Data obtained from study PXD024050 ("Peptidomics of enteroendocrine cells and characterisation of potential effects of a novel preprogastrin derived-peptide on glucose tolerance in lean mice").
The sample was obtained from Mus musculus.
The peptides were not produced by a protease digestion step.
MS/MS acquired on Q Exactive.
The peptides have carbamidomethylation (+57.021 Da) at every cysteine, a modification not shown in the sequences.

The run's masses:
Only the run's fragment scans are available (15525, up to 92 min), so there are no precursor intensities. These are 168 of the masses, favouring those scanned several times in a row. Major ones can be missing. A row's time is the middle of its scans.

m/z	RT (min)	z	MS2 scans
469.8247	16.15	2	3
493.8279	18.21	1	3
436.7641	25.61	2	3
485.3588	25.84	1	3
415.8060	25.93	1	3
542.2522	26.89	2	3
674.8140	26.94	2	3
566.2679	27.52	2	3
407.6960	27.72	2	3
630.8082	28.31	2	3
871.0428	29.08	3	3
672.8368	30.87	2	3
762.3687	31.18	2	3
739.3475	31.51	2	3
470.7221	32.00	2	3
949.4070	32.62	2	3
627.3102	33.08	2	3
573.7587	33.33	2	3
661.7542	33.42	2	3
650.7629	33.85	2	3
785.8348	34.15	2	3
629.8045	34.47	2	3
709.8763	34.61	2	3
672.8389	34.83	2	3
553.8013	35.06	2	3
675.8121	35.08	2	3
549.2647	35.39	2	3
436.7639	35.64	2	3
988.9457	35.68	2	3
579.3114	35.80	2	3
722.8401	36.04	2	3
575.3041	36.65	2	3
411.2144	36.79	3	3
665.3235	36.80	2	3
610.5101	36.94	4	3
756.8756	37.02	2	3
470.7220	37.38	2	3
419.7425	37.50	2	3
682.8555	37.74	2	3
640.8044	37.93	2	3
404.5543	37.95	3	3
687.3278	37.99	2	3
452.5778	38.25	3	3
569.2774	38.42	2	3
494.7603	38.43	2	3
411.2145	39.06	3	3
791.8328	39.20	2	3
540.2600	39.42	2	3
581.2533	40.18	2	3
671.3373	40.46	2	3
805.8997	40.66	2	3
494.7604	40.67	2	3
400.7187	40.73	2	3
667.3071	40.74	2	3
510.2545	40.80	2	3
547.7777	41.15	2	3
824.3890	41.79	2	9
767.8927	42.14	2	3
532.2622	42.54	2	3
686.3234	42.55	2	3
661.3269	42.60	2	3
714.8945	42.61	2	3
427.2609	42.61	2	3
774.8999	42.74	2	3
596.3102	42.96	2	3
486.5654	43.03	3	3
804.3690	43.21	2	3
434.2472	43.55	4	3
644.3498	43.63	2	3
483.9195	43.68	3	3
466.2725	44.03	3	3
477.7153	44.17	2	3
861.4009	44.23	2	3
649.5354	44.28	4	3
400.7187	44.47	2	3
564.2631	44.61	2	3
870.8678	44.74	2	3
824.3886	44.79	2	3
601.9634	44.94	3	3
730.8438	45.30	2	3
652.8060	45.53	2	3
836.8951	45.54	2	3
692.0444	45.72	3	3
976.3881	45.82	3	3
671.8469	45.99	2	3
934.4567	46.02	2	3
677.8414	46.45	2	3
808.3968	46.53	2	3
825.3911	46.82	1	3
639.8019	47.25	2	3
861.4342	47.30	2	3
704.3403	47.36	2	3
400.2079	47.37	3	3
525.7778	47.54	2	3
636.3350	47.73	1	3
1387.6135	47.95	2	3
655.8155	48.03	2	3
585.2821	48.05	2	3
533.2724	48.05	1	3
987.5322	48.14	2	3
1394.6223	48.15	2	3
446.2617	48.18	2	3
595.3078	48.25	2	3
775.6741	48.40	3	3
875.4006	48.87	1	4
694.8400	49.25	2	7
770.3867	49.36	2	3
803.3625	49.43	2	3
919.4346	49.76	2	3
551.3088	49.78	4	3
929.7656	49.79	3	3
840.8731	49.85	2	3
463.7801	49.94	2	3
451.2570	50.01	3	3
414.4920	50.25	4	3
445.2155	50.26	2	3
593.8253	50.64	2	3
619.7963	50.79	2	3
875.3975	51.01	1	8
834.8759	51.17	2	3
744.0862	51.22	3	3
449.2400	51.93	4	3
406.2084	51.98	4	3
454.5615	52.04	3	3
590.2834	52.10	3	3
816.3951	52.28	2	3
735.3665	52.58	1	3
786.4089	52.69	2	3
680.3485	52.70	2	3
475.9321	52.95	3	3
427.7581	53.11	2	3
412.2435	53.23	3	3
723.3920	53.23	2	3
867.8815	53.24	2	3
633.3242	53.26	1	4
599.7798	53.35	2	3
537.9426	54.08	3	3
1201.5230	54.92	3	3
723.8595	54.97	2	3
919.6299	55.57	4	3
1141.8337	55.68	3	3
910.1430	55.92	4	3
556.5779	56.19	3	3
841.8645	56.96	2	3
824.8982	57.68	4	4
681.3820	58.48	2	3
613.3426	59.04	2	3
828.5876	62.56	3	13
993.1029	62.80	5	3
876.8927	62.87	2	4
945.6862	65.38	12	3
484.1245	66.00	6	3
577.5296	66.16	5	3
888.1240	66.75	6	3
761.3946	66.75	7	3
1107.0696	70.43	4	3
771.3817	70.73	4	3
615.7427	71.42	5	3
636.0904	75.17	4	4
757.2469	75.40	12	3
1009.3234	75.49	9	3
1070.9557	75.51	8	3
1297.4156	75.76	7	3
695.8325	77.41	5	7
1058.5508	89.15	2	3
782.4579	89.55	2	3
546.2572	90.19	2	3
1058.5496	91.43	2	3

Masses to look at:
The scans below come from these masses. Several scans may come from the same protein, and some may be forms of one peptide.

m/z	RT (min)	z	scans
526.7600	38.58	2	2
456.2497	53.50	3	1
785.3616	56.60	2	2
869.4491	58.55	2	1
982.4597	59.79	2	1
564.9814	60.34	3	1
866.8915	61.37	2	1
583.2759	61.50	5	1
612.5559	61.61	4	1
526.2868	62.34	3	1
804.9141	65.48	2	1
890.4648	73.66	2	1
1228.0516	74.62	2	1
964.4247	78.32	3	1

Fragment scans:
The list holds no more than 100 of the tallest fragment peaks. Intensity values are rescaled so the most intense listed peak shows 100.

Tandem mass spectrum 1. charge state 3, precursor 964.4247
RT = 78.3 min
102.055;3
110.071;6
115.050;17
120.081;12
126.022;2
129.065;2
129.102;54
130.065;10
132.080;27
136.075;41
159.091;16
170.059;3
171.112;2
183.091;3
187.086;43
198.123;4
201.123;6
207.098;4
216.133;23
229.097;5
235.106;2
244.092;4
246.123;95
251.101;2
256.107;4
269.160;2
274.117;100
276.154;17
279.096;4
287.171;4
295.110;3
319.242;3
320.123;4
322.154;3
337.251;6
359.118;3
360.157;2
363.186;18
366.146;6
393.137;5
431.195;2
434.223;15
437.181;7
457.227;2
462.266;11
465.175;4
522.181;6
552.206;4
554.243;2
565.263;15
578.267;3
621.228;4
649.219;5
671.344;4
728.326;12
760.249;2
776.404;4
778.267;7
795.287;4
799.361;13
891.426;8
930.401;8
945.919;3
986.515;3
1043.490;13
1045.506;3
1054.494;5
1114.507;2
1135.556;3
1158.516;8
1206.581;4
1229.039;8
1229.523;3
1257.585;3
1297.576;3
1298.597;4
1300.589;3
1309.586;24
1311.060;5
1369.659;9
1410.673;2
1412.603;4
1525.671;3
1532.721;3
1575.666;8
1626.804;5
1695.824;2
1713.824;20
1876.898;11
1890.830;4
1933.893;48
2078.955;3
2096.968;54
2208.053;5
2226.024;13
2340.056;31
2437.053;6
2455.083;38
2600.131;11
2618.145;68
Peaks accounted for:
m/z 276.154: y(2)
m/z 363.186: y(3)
m/z 434.223: y(4)
m/z 565.263: y(5)
m/z 728.326: y(6)
m/z 799.361: y(7)
m/z 930.401: y(8)
m/z 1043.490: y(9)
m/z 1158.516: y(10)
m/z 1257.585: y(11)
m/z 1626.804: y(14)
m/z 1713.824: y(15)
m/z 1876.898: y(16)
m/z 1933.893: y(17)
m/z 2096.968: y(18)
m/z 2226.024: y(19)
m/z 2340.056: y(20)
m/z 2455.083: y(21)
m/z 2618.145: y(22)
m/z 1309.586: y(22)++
m/z 274.117: b(2)
m/z 437.181: b(3)
m/z 552.206: b(4)
m/z 795.287: b(6)
m/z 1229.523: b(20)++
m/z 1695.824: y(15)-H2O
m/z 2078.955: y(18)-H2O
m/z 2437.053: y(21)-H2O
m/z 2600.131: y(22)-H2O
m/z 256.107: b(2)-H2O
m/z 649.219: b(5)-NH3
m/z 778.267: b(6)-NH3
m/z 246.123: a(2)
m/z 198.123: int SK-H2O
m/z 216.133: int SK
m/z 235.106: int AY
m/z 244.092: int NE
m/z 251.101: int YS
m/z 269.160: int ASK-H2O
m/z 279.096: int YD
m/z 287.171: int ASK
m/z 295.110: int YM
m/z 359.118: int DNE
m/z 360.157: int DLM
m/z 366.146: int MAY
m/z 393.137: int YDN
m/z 431.195: int DLMA
m/z 465.175: int WYD
m/z 522.181: int YDNE
m/z 102.055: imm E
m/z 136.075: imm Y
m/z 159.091: imm W
Peptide call: SWYDNEYGYSNRVVDLMAYMASKE (98%)
Protein: Glyceraldehyde-3-phosphate dehydrogenase (Gapdh, P16858)

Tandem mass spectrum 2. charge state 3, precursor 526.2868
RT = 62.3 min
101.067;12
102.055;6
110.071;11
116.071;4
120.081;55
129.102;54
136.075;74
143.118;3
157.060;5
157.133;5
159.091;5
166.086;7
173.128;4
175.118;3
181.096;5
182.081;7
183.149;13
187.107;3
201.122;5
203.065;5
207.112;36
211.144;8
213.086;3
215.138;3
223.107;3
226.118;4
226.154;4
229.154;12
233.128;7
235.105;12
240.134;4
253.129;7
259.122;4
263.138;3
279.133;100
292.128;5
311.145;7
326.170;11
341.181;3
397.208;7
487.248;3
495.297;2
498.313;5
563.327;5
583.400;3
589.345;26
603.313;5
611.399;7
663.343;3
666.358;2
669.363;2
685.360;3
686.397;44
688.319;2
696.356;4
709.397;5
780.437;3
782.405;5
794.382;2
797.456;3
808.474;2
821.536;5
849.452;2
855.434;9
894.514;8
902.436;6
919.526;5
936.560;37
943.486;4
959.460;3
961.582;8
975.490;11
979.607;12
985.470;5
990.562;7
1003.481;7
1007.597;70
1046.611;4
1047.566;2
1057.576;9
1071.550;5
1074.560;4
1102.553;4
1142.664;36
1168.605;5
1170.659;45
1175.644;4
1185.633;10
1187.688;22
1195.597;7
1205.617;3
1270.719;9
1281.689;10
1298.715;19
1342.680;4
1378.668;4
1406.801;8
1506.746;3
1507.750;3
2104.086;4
Peaks accounted for:
m/z 182.081: y(1)
m/z 279.133: y(2)
m/z 498.313: b(4)
m/z 611.399: b(5)
m/z 821.536: b(7)
m/z 936.560: b(8)
m/z 1007.597: b(9)
m/z 1170.659: b(10)
m/z 1298.715: b(11)
m/z 211.144: b(2)-NH3
m/z 919.526: b(8)-NH3
m/z 990.562: b(9)-NH3
m/z 495.297: b(9)-H2O++
m/z 1281.689: b(11)-NH3
m/z 583.400: a(5)
m/z 979.607: a(9)
m/z 1142.664: a(10)
m/z 1270.719: a(11)
m/z 326.170: int PLD
m/z 397.208: int PLDA
m/z 136.075: imm Y
Peptide call: KVNRIPLDAYQPY (99%)
Protein: Mitotic interactor and substrate of PLK1 (Misp, Q9D279)

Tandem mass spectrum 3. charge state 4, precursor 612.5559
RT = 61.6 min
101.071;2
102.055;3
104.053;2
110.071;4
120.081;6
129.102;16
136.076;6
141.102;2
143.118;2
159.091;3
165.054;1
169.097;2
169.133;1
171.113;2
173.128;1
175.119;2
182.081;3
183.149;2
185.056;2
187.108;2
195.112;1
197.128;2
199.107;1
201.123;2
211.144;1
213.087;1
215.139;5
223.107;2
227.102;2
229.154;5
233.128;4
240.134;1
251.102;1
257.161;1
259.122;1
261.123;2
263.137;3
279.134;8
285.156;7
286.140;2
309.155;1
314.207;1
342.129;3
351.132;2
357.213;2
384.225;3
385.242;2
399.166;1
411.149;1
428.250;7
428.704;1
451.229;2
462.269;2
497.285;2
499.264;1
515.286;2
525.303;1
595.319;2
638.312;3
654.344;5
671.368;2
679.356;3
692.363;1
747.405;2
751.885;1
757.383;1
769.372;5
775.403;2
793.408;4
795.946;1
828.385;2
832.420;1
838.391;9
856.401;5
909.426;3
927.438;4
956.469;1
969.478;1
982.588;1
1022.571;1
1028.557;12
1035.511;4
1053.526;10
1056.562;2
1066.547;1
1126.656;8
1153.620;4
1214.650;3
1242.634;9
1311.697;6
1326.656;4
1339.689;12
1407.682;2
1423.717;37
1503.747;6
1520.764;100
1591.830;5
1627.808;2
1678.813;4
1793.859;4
Peaks accounted for:
m/z 182.081: y(1)
m/z 1326.656: y(10)
m/z 1423.717: y(11)
m/z 1520.764: y(12)
m/z 1793.859: y(15)
m/z 357.213: b(3)
m/z 428.250: b(4)
m/z 525.303: b(5)
m/z 654.344: b(6)
m/z 769.372: b(7)
m/z 856.401: b(8)
m/z 428.704: b(8)++
m/z 927.438: b(9)
m/z 1503.747: y(12)-NH3
m/z 751.885: y(12)-H2O++
m/z 211.144: b(2)-NH3
m/z 838.391: b(8)-H2O
m/z 909.426: b(9)-H2O
m/z 141.102: int AP-CO
m/z 169.097: int AP
m/z 195.112: int PP
m/z 199.107: int PE-CO
m/z 227.102: int PE
m/z 257.161: int QK
m/z 342.129: int PED
m/z 101.071: imm Q
m/z 102.055: imm E
m/z 104.053: imm M
m/z 136.076: imm Y
m/z 159.091: imm W
Peptide call: KVEAPEDSAPPGQKTRKEMWY (99%)
Protein: Mitotic interactor and substrate of PLK1 (Misp, Q9D279)

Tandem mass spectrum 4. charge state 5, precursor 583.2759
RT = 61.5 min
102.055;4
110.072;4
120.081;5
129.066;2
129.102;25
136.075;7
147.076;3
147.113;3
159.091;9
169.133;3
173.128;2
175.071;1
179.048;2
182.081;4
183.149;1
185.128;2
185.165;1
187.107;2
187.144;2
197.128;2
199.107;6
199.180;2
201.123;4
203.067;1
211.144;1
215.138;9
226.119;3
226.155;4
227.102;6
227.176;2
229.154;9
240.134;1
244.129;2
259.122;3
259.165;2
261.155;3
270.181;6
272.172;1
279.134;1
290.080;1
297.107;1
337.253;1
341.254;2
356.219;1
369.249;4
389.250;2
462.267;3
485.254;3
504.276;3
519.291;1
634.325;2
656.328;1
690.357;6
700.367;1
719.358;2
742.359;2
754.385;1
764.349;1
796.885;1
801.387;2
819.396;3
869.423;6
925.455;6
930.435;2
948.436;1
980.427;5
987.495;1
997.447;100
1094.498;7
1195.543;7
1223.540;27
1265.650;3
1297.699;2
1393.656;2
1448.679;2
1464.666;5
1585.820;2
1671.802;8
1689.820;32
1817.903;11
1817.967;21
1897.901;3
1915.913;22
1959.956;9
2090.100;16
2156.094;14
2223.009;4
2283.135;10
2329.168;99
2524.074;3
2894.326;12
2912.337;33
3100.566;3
Peaks accounted for:
m/z 147.113: y(1)
m/z 261.155: y(2)
m/z 389.250: y(3)
m/z 504.276: y(4)
m/z 690.357: y(5)
m/z 819.396: y(6)
m/z 948.436: y(7)
m/z 1464.666: y(11)
m/z 796.885: y(12)++
m/z 1689.820: y(13)
m/z 1915.913: y(15)
m/z 719.358: b(5)
m/z 997.447: b(7)
m/z 1094.498: b(8)
m/z 1223.540: b(9)
m/z 1448.679: b(11)
m/z 925.455: b(14)++
m/z 2223.009: b(17)
m/z 129.102: y(1)-H2O
m/z 244.129: y(2)-NH3
m/z 801.387: y(6)-H2O
m/z 930.435: y(7)-H2O
m/z 1671.802: y(13)-H2O
m/z 1897.901: y(15)-H2O
m/z 980.427: b(7)-NH3
m/z 1195.543: a(9)
m/z 2912.337: precursor
m/z 199.107: int PE-CO
m/z 226.155: int PK
m/z 227.102: int PE
m/z 102.055: imm E
m/z 136.075: imm Y
m/z 159.091: imm W
Peptide call: RYNERYDPEPKSKWDEEWDKNK (99%)
Protein: Clathrin interactor 1 (Clint1, Q99KN9)

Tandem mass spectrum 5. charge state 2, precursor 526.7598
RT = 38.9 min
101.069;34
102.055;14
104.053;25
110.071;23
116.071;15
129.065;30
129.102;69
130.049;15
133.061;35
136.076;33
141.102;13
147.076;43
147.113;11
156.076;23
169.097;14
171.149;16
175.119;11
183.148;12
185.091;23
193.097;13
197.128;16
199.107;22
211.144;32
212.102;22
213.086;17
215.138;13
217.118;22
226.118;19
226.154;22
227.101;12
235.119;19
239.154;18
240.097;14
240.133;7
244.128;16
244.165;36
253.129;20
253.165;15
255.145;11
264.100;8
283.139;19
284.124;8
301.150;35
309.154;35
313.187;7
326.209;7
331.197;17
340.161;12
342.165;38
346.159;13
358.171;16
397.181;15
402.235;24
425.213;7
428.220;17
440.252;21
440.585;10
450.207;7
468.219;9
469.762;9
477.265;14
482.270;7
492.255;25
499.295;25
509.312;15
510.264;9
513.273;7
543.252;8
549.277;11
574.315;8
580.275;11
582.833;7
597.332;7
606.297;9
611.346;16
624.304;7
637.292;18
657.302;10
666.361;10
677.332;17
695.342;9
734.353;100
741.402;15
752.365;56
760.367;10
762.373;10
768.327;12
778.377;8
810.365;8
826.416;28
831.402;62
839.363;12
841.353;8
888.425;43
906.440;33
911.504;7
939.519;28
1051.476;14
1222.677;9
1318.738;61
Peaks accounted for:
m/z 147.076: y(2)
m/z 301.150: y(4)
m/z 358.171: y(5)
m/z 543.252: y(8)
m/z 129.065: b(2)
m/z 283.139: b(4)
m/z 340.161: b(5)
m/z 397.181: b(6)
m/z 510.264: b(7)
m/z 624.304: b(9)
m/z 695.342: b(10)
m/z 752.365: b(11)
m/z 906.440: b(13)
m/z 492.255: b(7)-H2O
m/z 549.277: b(8)-H2O
m/z 606.297: b(9)-H2O
m/z 677.332: b(10)-H2O
m/z 734.353: b(11)-H2O
m/z 831.402: b(12)-H2O
m/z 888.425: b(13)-H2O
m/z 101.069: a(2)
m/z 255.145: a(4)
m/z 482.270: a(7)
m/z 212.102: int GPG
m/z 226.118: int AGP
Peptide call: GAGPGGLGGAGPGAG (99%)
Protein: Elastin (Eln, P54320)

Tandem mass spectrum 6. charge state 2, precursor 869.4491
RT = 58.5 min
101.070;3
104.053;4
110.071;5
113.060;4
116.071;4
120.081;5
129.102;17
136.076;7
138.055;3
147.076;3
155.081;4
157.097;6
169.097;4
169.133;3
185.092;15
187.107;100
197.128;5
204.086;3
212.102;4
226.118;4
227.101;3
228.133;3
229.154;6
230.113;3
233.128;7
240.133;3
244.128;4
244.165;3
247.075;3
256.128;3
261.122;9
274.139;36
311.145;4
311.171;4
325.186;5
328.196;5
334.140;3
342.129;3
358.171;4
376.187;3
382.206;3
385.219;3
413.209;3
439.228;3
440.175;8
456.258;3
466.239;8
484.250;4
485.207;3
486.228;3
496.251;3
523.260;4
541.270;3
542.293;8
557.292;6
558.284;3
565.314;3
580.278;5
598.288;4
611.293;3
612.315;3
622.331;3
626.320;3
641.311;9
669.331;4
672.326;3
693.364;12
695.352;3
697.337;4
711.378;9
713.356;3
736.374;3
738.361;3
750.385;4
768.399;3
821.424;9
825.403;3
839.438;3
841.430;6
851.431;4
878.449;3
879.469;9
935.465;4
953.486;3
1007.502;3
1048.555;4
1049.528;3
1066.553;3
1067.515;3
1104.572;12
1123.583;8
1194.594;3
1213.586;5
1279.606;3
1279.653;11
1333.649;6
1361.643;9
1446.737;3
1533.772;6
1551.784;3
Peaks accounted for:
m/z 187.107: y(2)
m/z 274.139: y(3)
m/z 672.326: y(9)
m/z 413.209: b(6)
m/z 484.250: b(7)
m/z 541.270: b(8)
m/z 598.288: b(9)
m/z 711.378: b(10)
m/z 768.399: b(11)
m/z 839.438: b(12)
m/z 953.486: b(14)
m/z 1066.553: b(15)
m/z 1123.583: b(16)
m/z 1551.784: b(22)
m/z 169.097: y(2)-H2O
m/z 256.128: y(3)-H2O
m/z 466.239: b(7)-H2O
m/z 523.260: b(8)-H2O
m/z 580.278: b(9)-H2O
m/z 693.364: b(10)-H2O
m/z 750.385: b(11)-H2O
m/z 821.424: b(12)-H2O
m/z 878.449: b(13)-H2O
m/z 935.465: b(14)-H2O
m/z 1048.555: b(15)-H2O
m/z 1446.737: b(21)-H2O
m/z 1533.772: b(22)-H2O
m/z 101.070: a(2)
m/z 385.219: a(6)
m/z 456.258: a(7)
m/z 129.102: int GV-CO
m/z 157.097: int GV
m/z 185.092: int SP
m/z 226.118: int GVS-H2O
m/z 228.133: int GGL
m/z 244.128: int GVS
Peptide call: GAGGLGAGGLGAGGLGAGGGVSPA (99%)
Protein: Elastin (Eln, P54320)

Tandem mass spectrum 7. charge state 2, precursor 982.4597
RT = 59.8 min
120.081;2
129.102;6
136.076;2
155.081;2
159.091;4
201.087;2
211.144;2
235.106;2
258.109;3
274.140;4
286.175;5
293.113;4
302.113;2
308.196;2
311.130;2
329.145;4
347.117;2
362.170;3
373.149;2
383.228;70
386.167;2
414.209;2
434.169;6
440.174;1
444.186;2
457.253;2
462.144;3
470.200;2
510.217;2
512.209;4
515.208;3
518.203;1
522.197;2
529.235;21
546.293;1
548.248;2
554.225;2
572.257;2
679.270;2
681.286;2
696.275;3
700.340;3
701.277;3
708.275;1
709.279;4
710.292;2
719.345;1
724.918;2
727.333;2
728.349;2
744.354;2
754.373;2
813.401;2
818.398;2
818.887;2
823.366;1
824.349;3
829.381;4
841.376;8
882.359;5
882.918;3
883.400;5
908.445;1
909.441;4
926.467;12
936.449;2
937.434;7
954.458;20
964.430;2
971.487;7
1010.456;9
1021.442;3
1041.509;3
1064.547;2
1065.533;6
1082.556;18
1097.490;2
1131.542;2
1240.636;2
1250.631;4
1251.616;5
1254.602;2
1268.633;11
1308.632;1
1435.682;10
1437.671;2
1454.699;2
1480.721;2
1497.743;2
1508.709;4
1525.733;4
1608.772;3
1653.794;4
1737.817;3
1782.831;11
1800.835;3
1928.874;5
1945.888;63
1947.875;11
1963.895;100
Peaks accounted for:
m/z 510.217: y(5)
m/z 696.275: y(7)
m/z 882.359: y(8)
m/z 1010.456: y(9)
m/z 1435.682: y(13)
m/z 258.109: b(2)
m/z 414.209: b(3)
m/z 529.235: b(4)
m/z 727.333: b(6)
m/z 841.376: b(7)
m/z 954.458: b(8)
m/z 1082.556: b(9)
m/z 1268.633: b(10)
m/z 1454.699: b(12)
m/z 1525.733: b(13)
m/z 1653.794: b(15)
m/z 1782.831: b(16)
m/z 293.113: y(2)-H2O
m/z 512.209: b(4)-NH3
m/z 823.366: b(7)-H2O
m/z 824.349: b(7)-NH3
m/z 936.449: b(8)-H2O
m/z 937.434: b(8)-NH3
m/z 1064.547: b(9)-H2O
m/z 1065.533: b(9)-NH3
m/z 1250.631: b(10)-H2O
m/z 1251.616: b(10)-NH3
m/z 1308.632: b(11)-NH3
m/z 1437.671: b(12)-NH3
m/z 719.345: b(12)-NH3++
m/z 1508.709: b(13)-NH3
m/z 818.398: b(15)-H2O++
m/z 818.887: b(15)-NH3++
m/z 882.918: b(16)-H2O++
m/z 883.400: b(16)-NH3++
m/z 926.467: a(8)
m/z 1240.636: a(10)
m/z 1497.743: a(13)
m/z 1963.895: precursor
m/z 329.145: int EAGA
m/z 373.149: int WGE
m/z 444.186: int WGEA
m/z 136.076: imm Y
m/z 159.091: imm W
Peptide call: QERDPTNIKWGEAGAEY (99%)
Protein: Glyceraldehyde-3-phosphate dehydrogenase (Gapdh, P16858)

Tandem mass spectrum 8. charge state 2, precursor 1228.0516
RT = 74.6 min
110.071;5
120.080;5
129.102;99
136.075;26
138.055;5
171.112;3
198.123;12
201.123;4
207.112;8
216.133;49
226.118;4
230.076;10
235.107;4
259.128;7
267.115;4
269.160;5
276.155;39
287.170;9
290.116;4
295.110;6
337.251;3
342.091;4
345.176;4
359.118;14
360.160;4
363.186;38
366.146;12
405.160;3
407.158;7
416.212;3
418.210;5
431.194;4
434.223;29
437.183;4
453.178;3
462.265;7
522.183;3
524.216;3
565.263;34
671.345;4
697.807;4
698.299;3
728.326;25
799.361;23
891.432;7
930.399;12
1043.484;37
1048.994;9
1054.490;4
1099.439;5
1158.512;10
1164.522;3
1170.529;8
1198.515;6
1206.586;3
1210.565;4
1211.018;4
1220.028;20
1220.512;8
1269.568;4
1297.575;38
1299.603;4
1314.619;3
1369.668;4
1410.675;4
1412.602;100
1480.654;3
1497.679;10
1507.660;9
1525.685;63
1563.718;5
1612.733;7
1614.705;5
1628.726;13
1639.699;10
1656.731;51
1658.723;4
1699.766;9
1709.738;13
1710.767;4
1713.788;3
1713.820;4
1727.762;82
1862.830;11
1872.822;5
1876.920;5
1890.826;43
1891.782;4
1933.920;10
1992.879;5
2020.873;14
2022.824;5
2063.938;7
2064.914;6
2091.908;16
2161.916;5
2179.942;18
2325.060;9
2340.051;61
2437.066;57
Against scan 1, this peptide measures about 436.16 Da lighter. Recurring here: scan 1's y(6), y(7), y(8), y(9), y(10), y(15), y(17) and y(20). Shifted by that mass: that scan's b(6) to 359.118 (b(3) here).
Peaks accounted for:
m/z 276.155: y(2)
m/z 363.186: y(3)
m/z 434.223: y(4)
m/z 565.263: y(5)
m/z 728.326: y(6)
m/z 799.361: y(7)
m/z 930.399: y(8)
m/z 1043.484: y(9)
m/z 1158.512: y(10)
m/z 1713.820: y(15)
m/z 1933.920: y(17)
m/z 1048.994: y(18)++
m/z 2340.051: y(20)
m/z 1170.529: y(20)++
m/z 230.076: b(2)
m/z 359.118: b(3)
m/z 522.183: b(4)
m/z 1099.439: b(9)
m/z 1198.515: b(10)
m/z 1297.575: b(11)
m/z 1412.602: b(12)
m/z 1525.685: b(13)
m/z 1656.731: b(14)
m/z 1727.762: b(15)
m/z 1890.826: b(16)
m/z 2179.942: b(19)
m/z 259.128: y(2)-NH3
m/z 345.176: y(3)-H2O
m/z 416.212: y(4)-H2O
m/z 342.091: b(3)-NH3
m/z 1639.699: b(14)-NH3
m/z 1709.738: b(15)-H2O
m/z 1872.822: b(16)-H2O
m/z 2161.916: b(19)-H2O
m/z 1628.726: a(14)
m/z 1699.766: a(15)
m/z 1862.830: a(16)
m/z 198.123: int SK-H2O
m/z 207.112: int AY-CO
m/z 216.133: int SK
m/z 235.107: int AY
m/z 267.115: int YM-CO
m/z 269.160: int ASK-H2O
m/z 287.170: int ASK
m/z 290.116: int MAS
m/z 295.110: int YM
m/z 360.160: int DLM
m/z 366.146: int MAY
m/z 407.158: int NEY
m/z 418.210: int MASK
m/z 431.194: int DLMA
m/z 437.183: int AYMA
m/z 453.178: int YMAS
m/z 136.075: imm Y
Peptide call: DNEYGYSNRVVDLMAYMASKE (99%)
Protein: Glyceraldehyde-3-phosphate dehydrogenase (Gapdh, P16858)

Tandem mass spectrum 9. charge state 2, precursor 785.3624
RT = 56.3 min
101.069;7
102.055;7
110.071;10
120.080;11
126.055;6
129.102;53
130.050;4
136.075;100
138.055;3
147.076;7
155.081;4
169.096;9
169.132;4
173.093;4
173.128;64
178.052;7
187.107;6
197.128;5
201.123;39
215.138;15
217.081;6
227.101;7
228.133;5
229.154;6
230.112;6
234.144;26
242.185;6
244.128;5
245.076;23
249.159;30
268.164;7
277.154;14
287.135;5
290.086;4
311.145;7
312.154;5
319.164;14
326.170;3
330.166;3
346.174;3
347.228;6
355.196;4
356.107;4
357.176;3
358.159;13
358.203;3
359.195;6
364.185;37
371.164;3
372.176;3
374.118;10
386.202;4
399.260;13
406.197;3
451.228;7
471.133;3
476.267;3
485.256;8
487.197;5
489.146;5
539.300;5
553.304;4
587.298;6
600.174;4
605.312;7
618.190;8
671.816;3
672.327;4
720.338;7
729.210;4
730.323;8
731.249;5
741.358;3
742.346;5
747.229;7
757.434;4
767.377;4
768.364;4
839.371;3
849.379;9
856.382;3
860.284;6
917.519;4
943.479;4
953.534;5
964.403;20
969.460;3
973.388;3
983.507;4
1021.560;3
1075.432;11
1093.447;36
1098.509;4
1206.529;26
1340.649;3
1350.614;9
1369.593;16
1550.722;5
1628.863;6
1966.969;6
Peaks accounted for:
m/z 234.144: y(2)
m/z 347.228: y(3)
m/z 476.267: y(4)
m/z 605.312: y(5)
m/z 720.338: y(6)
m/z 849.379: y(7)
m/z 964.403: y(8)
m/z 1093.447: y(9)
m/z 1206.529: y(10)
m/z 1369.593: y(11)
m/z 201.123: b(2)
m/z 364.185: b(3)
m/z 587.298: y(5)-H2O
m/z 1075.432: y(9)-H2O
m/z 346.174: b(3)-H2O
m/z 173.128: a(2)
m/z 217.081: int ED-CO
m/z 242.185: int IK
m/z 245.076: int ED
m/z 249.159: int LY-CO
m/z 277.154: int LY
m/z 356.107: int EDE-H2O
m/z 358.159: int LED
m/z 372.176: int EEI
m/z 374.118: int EDE
m/z 406.197: int YLE
m/z 487.197: int LEDE
m/z 489.146: int EDED
m/z 102.055: imm E
m/z 136.075: imm Y
Peptide call: SLYLEDEDEEIKS (99%)
Protein: Mitotic interactor and substrate of PLK1 (Misp, Q9D279)

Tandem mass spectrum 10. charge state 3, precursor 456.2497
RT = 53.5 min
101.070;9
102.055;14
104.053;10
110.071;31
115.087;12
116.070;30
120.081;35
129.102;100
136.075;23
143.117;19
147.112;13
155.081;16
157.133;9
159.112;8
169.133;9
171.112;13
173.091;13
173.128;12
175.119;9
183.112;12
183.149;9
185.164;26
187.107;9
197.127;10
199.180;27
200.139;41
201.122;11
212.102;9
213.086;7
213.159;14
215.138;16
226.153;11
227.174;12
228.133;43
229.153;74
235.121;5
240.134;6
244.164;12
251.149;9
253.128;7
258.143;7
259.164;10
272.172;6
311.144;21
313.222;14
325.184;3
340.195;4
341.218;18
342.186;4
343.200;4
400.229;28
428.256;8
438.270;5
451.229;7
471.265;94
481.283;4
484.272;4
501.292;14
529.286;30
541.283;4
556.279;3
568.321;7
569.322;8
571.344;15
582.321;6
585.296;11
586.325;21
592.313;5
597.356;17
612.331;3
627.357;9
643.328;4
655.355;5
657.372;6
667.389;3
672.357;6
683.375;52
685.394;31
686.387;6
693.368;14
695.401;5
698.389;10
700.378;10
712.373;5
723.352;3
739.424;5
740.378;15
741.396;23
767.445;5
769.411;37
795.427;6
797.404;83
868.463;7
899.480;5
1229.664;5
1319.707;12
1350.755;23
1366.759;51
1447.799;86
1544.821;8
Peaks accounted for:
m/z 173.091: y(2)
m/z 400.229: y(4)
m/z 471.265: y(5)
m/z 627.357: y(7)
m/z 741.396: y(9)
m/z 655.355: y(14)++
m/z 529.286: b(5)
m/z 342.186: b(7)++
m/z 740.378: b(8)
m/z 797.404: b(9)
m/z 155.081: y(2)-H2O
m/z 723.352: b(8)-NH3
m/z 101.070: a(2)
m/z 501.292: a(5)
m/z 769.411: a(9)
m/z 212.102: int PGG
m/z 228.133: int GVA
m/z 120.081: imm F
Peptide call: GARPFPGGGVAARPG (99%)
Protein: Elastin (Eln, P54320)

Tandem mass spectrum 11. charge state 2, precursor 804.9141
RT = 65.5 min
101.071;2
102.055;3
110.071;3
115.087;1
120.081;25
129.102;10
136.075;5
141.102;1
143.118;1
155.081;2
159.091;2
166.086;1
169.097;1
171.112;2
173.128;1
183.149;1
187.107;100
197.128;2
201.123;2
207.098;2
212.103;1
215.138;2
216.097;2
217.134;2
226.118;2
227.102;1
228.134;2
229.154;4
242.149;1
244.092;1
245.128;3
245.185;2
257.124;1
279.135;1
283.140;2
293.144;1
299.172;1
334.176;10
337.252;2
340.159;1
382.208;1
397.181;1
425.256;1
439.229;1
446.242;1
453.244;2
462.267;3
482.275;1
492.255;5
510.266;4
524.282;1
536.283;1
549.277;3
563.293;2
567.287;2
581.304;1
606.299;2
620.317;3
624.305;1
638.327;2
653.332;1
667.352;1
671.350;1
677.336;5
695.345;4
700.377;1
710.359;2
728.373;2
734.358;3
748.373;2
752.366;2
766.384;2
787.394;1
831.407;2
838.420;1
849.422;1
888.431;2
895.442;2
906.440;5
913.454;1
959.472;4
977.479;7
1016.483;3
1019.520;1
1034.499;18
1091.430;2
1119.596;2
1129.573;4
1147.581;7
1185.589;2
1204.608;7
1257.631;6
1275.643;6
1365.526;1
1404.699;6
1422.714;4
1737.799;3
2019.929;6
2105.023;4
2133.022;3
Against scan 5, this peptide measures about 556.31 Da heavier. The peaks in common include scan 5's b(4), b(5), b(6), b(7), b(9), b(10), b(11) and b(13).
Peaks accounted for:
m/z 187.107: y(2)
m/z 334.176: y(3)
m/z 283.140: b(4)
m/z 340.159: b(5)
m/z 397.181: b(6)
m/z 510.266: b(7)
m/z 567.287: b(8)
m/z 624.305: b(9)
m/z 695.345: b(10)
m/z 752.366: b(11)
m/z 849.422: b(12)
m/z 906.440: b(13)
m/z 977.479: b(14)
m/z 1034.499: b(15)
m/z 1147.581: b(16)
m/z 1204.608: b(17)
m/z 1275.643: b(18)
m/z 1422.714: b(19)
m/z 169.097: y(2)-H2O
m/z 492.255: b(7)-H2O
m/z 549.277: b(8)-H2O
m/z 606.299: b(9)-H2O
m/z 677.336: b(10)-H2O
m/z 734.358: b(11)-H2O
m/z 831.407: b(12)-H2O
m/z 888.431: b(13)-H2O
m/z 959.472: b(14)-H2O
m/z 1016.483: b(15)-H2O
m/z 1129.573: b(16)-H2O
m/z 1257.631: b(18)-H2O
m/z 1404.699: b(19)-H2O
m/z 101.071: a(2)
m/z 482.275: a(7)
m/z 667.352: a(10)
m/z 1119.596: a(16)
m/z 143.118: int GL-CO
m/z 155.081: int GP
m/z 171.112: int GL
m/z 212.103: int GPG
m/z 217.134: int FP-CO
m/z 226.118: int AGP
m/z 228.134: int GGL
m/z 242.149: int AGL
m/z 245.128: int FP
m/z 299.172: int LGGA
m/z 382.208: int PGGLG
m/z 439.229: int PGGLGG
m/z 453.244: int PGAGLG
m/z 120.081: imm F
Peptide call: GAGPGGLGGAGPGAGLGAFPA (99%)
Protein: Elastin (Eln, P54320)

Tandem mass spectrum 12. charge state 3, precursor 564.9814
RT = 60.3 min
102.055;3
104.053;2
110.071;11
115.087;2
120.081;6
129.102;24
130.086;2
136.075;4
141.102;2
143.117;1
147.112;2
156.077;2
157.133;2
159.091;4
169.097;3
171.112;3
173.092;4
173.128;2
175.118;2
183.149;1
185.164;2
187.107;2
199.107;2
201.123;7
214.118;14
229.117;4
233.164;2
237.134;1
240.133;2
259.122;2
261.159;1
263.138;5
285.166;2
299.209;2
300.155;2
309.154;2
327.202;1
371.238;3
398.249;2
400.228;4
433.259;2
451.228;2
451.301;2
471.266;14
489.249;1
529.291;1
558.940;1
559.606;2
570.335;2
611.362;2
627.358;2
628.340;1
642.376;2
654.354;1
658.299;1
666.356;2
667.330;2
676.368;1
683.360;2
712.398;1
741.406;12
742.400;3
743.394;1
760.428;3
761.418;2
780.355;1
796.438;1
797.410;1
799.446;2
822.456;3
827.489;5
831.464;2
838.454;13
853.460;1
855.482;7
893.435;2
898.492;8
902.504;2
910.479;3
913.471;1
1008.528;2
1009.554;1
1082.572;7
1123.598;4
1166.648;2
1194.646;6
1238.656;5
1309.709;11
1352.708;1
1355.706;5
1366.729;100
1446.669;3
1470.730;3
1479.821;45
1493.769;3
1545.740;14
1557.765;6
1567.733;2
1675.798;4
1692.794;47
Against scan 10, this peptide measures about 326.20 Da heavier. The peaks in common include that scan's y(2), y(4), y(5), y(7) and y(9). Moved by the same mass: that scan's b(5) to 855.482 (b(9) here), b(9) to 1123.598 (b(13) here).
Peaks accounted for:
m/z 173.092: y(2)
m/z 400.228: y(4)
m/z 471.266: y(5)
m/z 570.335: y(6)
m/z 627.358: y(7)
m/z 741.406: y(9)
m/z 838.454: y(10)
m/z 1082.572: y(12)
m/z 1309.709: y(14)
m/z 1366.729: y(15)
m/z 1479.821: y(16)
m/z 214.118: b(3)
m/z 327.202: b(4)
m/z 611.362: b(7)
m/z 855.482: b(9)
m/z 1009.554: b(11)
m/z 1123.598: b(13)
m/z 299.209: a(4)
m/z 827.489: a(9)
m/z 143.117: int LG-CO
m/z 171.112: int LG
m/z 285.166: int GAR
m/z 398.249: int LGAR
m/z 120.081: imm F
Peptide call: GGVLGARPFPGGGVAARPG (99%)
Protein: Elastin (Eln, P54320)

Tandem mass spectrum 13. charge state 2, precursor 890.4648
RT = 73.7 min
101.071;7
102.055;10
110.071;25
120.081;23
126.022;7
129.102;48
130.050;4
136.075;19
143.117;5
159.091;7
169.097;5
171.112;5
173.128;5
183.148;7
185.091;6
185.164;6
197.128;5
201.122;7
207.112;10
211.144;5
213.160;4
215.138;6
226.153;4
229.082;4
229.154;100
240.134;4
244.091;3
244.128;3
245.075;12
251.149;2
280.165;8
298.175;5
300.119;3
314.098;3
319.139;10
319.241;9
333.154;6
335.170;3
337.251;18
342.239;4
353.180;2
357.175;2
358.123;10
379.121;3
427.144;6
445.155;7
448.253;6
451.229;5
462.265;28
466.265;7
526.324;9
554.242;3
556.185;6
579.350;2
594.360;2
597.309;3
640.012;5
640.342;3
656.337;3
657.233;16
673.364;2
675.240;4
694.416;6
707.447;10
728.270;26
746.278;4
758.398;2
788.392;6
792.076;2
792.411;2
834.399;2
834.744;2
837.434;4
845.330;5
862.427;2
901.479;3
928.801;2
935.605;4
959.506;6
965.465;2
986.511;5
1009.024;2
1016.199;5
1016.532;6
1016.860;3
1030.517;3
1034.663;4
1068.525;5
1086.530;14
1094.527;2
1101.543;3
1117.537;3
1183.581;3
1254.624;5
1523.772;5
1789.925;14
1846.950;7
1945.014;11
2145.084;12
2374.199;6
Peaks accounted for:
m/z 229.154: y(2)
m/z 342.239: y(3)
m/z 526.324: y(5)
m/z 694.416: y(7)
m/z 1034.663: y(10)
m/z 229.082: b(2)
m/z 358.123: b(3)
m/z 445.155: b(4)
m/z 675.240: b(6)
m/z 746.278: b(7)
m/z 1086.530: b(10)
m/z 1183.581: b(11)
m/z 1254.624: b(12)
m/z 211.144: y(2)-H2O
m/z 579.350: y(6)-H2O
m/z 427.144: b(4)-H2O
m/z 556.185: b(5)-H2O
m/z 657.233: b(6)-H2O
m/z 728.270: b(7)-H2O
m/z 1068.525: b(10)-H2O
m/z 280.165: int PSL-H2O
m/z 298.175: int PSL
m/z 353.180: int PAPS
m/z 466.265: int PAPSL
m/z 102.055: imm E
Peptide call: (ac)-ADESETAVKLPAPSLPL (90%)
Protein: Glycylpeptide N-tetradecanoyltransferase 1 (Nmt1, O70310)

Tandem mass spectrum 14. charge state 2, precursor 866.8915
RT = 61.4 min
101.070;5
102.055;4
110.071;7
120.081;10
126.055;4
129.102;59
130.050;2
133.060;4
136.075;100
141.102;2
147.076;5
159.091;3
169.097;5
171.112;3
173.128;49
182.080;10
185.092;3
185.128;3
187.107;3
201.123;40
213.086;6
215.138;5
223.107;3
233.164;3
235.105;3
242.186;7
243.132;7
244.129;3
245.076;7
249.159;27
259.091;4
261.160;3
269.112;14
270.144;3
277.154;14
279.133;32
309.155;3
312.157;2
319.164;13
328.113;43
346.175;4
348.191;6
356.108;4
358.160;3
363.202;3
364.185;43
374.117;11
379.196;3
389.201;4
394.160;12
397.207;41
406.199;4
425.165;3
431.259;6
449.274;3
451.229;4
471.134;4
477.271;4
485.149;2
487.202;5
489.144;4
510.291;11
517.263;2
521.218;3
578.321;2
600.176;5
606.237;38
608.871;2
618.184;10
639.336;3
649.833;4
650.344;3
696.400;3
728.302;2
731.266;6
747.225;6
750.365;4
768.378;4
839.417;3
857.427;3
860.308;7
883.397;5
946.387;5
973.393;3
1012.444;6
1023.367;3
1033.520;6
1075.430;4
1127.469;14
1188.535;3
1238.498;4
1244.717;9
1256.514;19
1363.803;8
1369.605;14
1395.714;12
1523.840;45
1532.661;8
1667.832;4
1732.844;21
Relative to scan 9, the neutral mass is about 163.06 Da heavier. The peaks in common include scan 9's b(2) and b(3). Shifted by that mass: that scan's y(2) to 397.207 (y(3) here), y(3) to 510.291 (y(4) here), y(4) to 639.336 (y(5) here), y(5) to 768.378 (y(6) here), y(6) to 883.397 (y(7) here).
Peaks accounted for:
m/z 182.080: y(1)
m/z 269.112: y(2)
m/z 397.207: y(3)
m/z 510.291: y(4)
m/z 639.336: y(5)
m/z 768.378: y(6)
m/z 883.397: y(7)
m/z 1012.444: y(8)
m/z 1127.469: y(9)
m/z 1256.514: y(10)
m/z 1369.605: y(11)
m/z 1532.661: y(12)
m/z 201.123: b(2)
m/z 364.185: b(3)
m/z 477.271: b(4)
m/z 379.196: y(3)-H2O
m/z 750.365: y(6)-H2O
m/z 1238.498: y(10)-H2O
m/z 346.175: b(3)-H2O
m/z 173.128: a(2)
m/z 449.274: a(4)
m/z 356.108: int EDE-H2O
m/z 358.160: int LED
m/z 374.117: int EDE
m/z 406.199: int YLE
m/z 487.202: int LEDE
m/z 489.144: int EDED
m/z 102.055: imm E
m/z 136.075: imm Y
Peptide call: SLYLEDEDEEIKSY (99%)
Protein: Mitotic interactor and substrate of PLK1 (Misp, Q9D279)

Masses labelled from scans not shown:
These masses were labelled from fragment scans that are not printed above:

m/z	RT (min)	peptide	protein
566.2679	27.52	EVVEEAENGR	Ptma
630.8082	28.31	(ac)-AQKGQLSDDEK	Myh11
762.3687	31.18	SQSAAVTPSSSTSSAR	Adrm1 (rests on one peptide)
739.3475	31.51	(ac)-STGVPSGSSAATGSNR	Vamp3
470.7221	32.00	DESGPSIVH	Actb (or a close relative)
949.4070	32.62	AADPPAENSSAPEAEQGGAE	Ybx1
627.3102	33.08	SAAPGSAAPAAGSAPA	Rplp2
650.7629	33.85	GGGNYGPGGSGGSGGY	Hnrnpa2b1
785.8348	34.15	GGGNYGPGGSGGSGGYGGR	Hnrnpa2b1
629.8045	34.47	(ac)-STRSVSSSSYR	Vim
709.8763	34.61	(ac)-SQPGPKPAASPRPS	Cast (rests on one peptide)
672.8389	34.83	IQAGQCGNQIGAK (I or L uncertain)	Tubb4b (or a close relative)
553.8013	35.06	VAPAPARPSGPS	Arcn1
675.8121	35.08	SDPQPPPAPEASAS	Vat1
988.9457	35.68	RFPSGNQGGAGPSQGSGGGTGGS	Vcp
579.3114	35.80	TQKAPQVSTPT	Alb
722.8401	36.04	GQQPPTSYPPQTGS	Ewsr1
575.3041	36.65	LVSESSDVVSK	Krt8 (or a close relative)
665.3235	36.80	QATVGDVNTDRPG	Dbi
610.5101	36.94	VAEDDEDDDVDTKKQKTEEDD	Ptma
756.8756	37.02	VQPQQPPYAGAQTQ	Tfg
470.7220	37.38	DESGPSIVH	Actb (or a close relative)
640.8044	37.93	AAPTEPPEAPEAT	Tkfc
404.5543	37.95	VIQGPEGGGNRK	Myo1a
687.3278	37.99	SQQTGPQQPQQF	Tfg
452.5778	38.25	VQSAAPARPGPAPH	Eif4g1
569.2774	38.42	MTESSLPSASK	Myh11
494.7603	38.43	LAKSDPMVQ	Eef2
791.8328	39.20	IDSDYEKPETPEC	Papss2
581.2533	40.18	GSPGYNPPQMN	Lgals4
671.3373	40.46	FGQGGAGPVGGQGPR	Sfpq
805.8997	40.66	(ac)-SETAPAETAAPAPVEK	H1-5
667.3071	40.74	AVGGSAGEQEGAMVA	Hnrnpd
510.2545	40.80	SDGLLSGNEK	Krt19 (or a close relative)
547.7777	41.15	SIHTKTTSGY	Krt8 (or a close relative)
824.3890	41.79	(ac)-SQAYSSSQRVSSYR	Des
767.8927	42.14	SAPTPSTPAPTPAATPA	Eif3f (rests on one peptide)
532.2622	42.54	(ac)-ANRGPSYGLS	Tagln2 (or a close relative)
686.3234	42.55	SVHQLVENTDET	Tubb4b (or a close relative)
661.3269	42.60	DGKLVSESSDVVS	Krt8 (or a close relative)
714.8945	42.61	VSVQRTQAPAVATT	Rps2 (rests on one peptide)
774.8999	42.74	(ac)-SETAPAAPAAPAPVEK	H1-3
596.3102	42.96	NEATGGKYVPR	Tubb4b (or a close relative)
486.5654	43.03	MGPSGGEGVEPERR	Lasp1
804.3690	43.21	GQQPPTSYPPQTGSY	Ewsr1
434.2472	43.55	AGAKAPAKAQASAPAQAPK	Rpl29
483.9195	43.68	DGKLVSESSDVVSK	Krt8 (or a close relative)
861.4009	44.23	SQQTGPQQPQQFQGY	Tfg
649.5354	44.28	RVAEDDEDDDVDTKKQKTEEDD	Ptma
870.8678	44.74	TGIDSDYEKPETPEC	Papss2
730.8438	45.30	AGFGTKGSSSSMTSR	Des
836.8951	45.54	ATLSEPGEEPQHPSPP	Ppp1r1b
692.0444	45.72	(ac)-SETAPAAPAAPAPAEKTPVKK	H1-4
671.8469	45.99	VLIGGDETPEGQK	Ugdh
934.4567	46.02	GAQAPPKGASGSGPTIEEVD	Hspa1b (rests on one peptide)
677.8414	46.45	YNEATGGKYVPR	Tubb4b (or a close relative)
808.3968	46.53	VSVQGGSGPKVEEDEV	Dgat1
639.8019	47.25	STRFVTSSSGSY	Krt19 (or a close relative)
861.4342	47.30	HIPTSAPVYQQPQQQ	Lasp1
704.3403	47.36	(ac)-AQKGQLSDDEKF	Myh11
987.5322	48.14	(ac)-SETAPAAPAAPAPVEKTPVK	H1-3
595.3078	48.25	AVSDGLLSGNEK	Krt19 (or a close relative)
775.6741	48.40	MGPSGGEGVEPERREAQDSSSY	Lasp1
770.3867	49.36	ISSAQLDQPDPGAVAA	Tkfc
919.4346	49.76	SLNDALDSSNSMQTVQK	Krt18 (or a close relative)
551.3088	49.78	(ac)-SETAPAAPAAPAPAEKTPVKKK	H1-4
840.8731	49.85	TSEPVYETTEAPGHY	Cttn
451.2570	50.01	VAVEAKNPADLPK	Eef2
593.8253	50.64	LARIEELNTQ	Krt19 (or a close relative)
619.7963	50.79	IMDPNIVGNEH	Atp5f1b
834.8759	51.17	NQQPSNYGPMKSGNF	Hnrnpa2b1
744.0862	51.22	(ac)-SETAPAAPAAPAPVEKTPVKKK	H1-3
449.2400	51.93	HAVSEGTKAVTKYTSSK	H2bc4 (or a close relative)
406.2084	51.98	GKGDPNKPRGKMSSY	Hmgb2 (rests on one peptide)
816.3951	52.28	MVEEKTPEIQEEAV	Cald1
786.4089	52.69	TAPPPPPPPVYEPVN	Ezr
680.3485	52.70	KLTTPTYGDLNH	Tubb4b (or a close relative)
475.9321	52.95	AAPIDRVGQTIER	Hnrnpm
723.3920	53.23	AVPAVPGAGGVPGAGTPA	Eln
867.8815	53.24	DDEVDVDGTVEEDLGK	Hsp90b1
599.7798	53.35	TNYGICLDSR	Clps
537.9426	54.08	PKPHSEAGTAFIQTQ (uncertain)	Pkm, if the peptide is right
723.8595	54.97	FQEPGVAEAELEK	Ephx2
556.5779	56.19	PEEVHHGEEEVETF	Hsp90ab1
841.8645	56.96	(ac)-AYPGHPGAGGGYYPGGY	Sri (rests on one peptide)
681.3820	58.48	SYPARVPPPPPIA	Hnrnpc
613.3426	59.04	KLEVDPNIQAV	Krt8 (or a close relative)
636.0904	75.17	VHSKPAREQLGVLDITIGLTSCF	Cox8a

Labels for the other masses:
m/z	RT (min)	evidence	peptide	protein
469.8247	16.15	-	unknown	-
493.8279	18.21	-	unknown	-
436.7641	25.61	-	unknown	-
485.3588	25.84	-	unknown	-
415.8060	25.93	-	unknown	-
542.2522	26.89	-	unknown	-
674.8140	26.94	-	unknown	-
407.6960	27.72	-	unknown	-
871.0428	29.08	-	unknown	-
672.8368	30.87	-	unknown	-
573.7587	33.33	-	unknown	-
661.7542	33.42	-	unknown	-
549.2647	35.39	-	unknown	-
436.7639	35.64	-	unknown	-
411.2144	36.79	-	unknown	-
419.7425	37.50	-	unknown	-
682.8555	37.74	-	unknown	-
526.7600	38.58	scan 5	GAGPGGLGGAGPGAG	Eln
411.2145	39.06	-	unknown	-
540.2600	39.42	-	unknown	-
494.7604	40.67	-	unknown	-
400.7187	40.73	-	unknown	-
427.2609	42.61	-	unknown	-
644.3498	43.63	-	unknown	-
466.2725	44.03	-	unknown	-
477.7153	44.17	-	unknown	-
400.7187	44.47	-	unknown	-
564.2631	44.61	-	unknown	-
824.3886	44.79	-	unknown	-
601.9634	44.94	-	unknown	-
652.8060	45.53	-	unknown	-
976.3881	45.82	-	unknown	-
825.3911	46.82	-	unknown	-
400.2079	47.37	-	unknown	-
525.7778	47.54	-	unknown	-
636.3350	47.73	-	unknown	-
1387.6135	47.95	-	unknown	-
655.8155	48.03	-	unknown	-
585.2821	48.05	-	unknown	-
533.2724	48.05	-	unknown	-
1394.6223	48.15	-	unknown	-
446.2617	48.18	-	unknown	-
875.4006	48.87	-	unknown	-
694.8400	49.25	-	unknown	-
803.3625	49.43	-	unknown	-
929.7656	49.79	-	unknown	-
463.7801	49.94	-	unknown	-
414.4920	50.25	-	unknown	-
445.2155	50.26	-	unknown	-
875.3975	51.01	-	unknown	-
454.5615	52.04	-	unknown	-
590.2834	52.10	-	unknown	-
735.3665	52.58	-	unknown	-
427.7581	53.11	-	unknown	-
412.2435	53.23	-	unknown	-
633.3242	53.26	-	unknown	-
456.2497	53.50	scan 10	GARPFPGGGVAARPG	Eln
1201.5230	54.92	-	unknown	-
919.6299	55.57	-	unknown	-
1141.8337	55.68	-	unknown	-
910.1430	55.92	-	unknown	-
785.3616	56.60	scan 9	SLYLEDEDEEIKS	Misp
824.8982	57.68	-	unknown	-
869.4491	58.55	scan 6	GAGGLGAGGLGAGGLGAGGGVSPA	Eln
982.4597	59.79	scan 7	QERDPTNIKWGEAGAEY	Gapdh
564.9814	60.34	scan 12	GGVLGARPFPGGGVAARPG	Eln
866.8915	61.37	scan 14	SLYLEDEDEEIKSY	Misp
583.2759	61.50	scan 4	RYNERYDPEPKSKWDEEWDKNK	Clint1
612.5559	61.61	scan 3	KVEAPEDSAPPGQKTRKEMWY	Misp
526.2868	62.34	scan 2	KVNRIPLDAYQPY	Misp
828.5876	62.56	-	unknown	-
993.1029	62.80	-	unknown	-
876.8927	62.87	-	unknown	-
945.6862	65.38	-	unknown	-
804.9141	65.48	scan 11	GAGPGGLGGAGPGAGLGAFPA	Eln
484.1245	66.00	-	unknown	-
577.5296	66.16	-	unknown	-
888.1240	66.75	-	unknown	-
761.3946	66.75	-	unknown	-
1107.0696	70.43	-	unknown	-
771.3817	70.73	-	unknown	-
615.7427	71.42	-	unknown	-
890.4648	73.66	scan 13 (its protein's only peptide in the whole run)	(ac)-ADESETAVKLPAPSLPL	Nmt1 (rests on one peptide)
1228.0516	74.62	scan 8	DNEYGYSNRVVDLMAYMASKE	Gapdh
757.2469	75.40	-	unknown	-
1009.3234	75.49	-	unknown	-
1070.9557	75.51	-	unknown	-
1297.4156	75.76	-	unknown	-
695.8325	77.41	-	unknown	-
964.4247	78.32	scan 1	SWYDNEYGYSNRVVDLMAYMASKE	Gapdh
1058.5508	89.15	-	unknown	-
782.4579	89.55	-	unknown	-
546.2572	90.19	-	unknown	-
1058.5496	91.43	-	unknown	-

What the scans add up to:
- Scans 1, 7 and 8: 3 peptides of Glyceraldehyde-3-phosphate dehydrogenase (Gapdh, P16858). These scans cover residues 76-92 and 310-333 of its 333 residues.
- Scans 2, 3, 9 and 14: 4 peptides of Mitotic interactor and substrate of PLK1 (Misp, Q9D279). These scans cover residues 80-93, 384-396 and 587-607 of its 648 residues.
- Scans 5, 6, 10, 11 and 12: 5 peptides of Elastin (Eln, P54320). These scans cover residues 81-101, 756-779 and 793-811 of its 860 residues.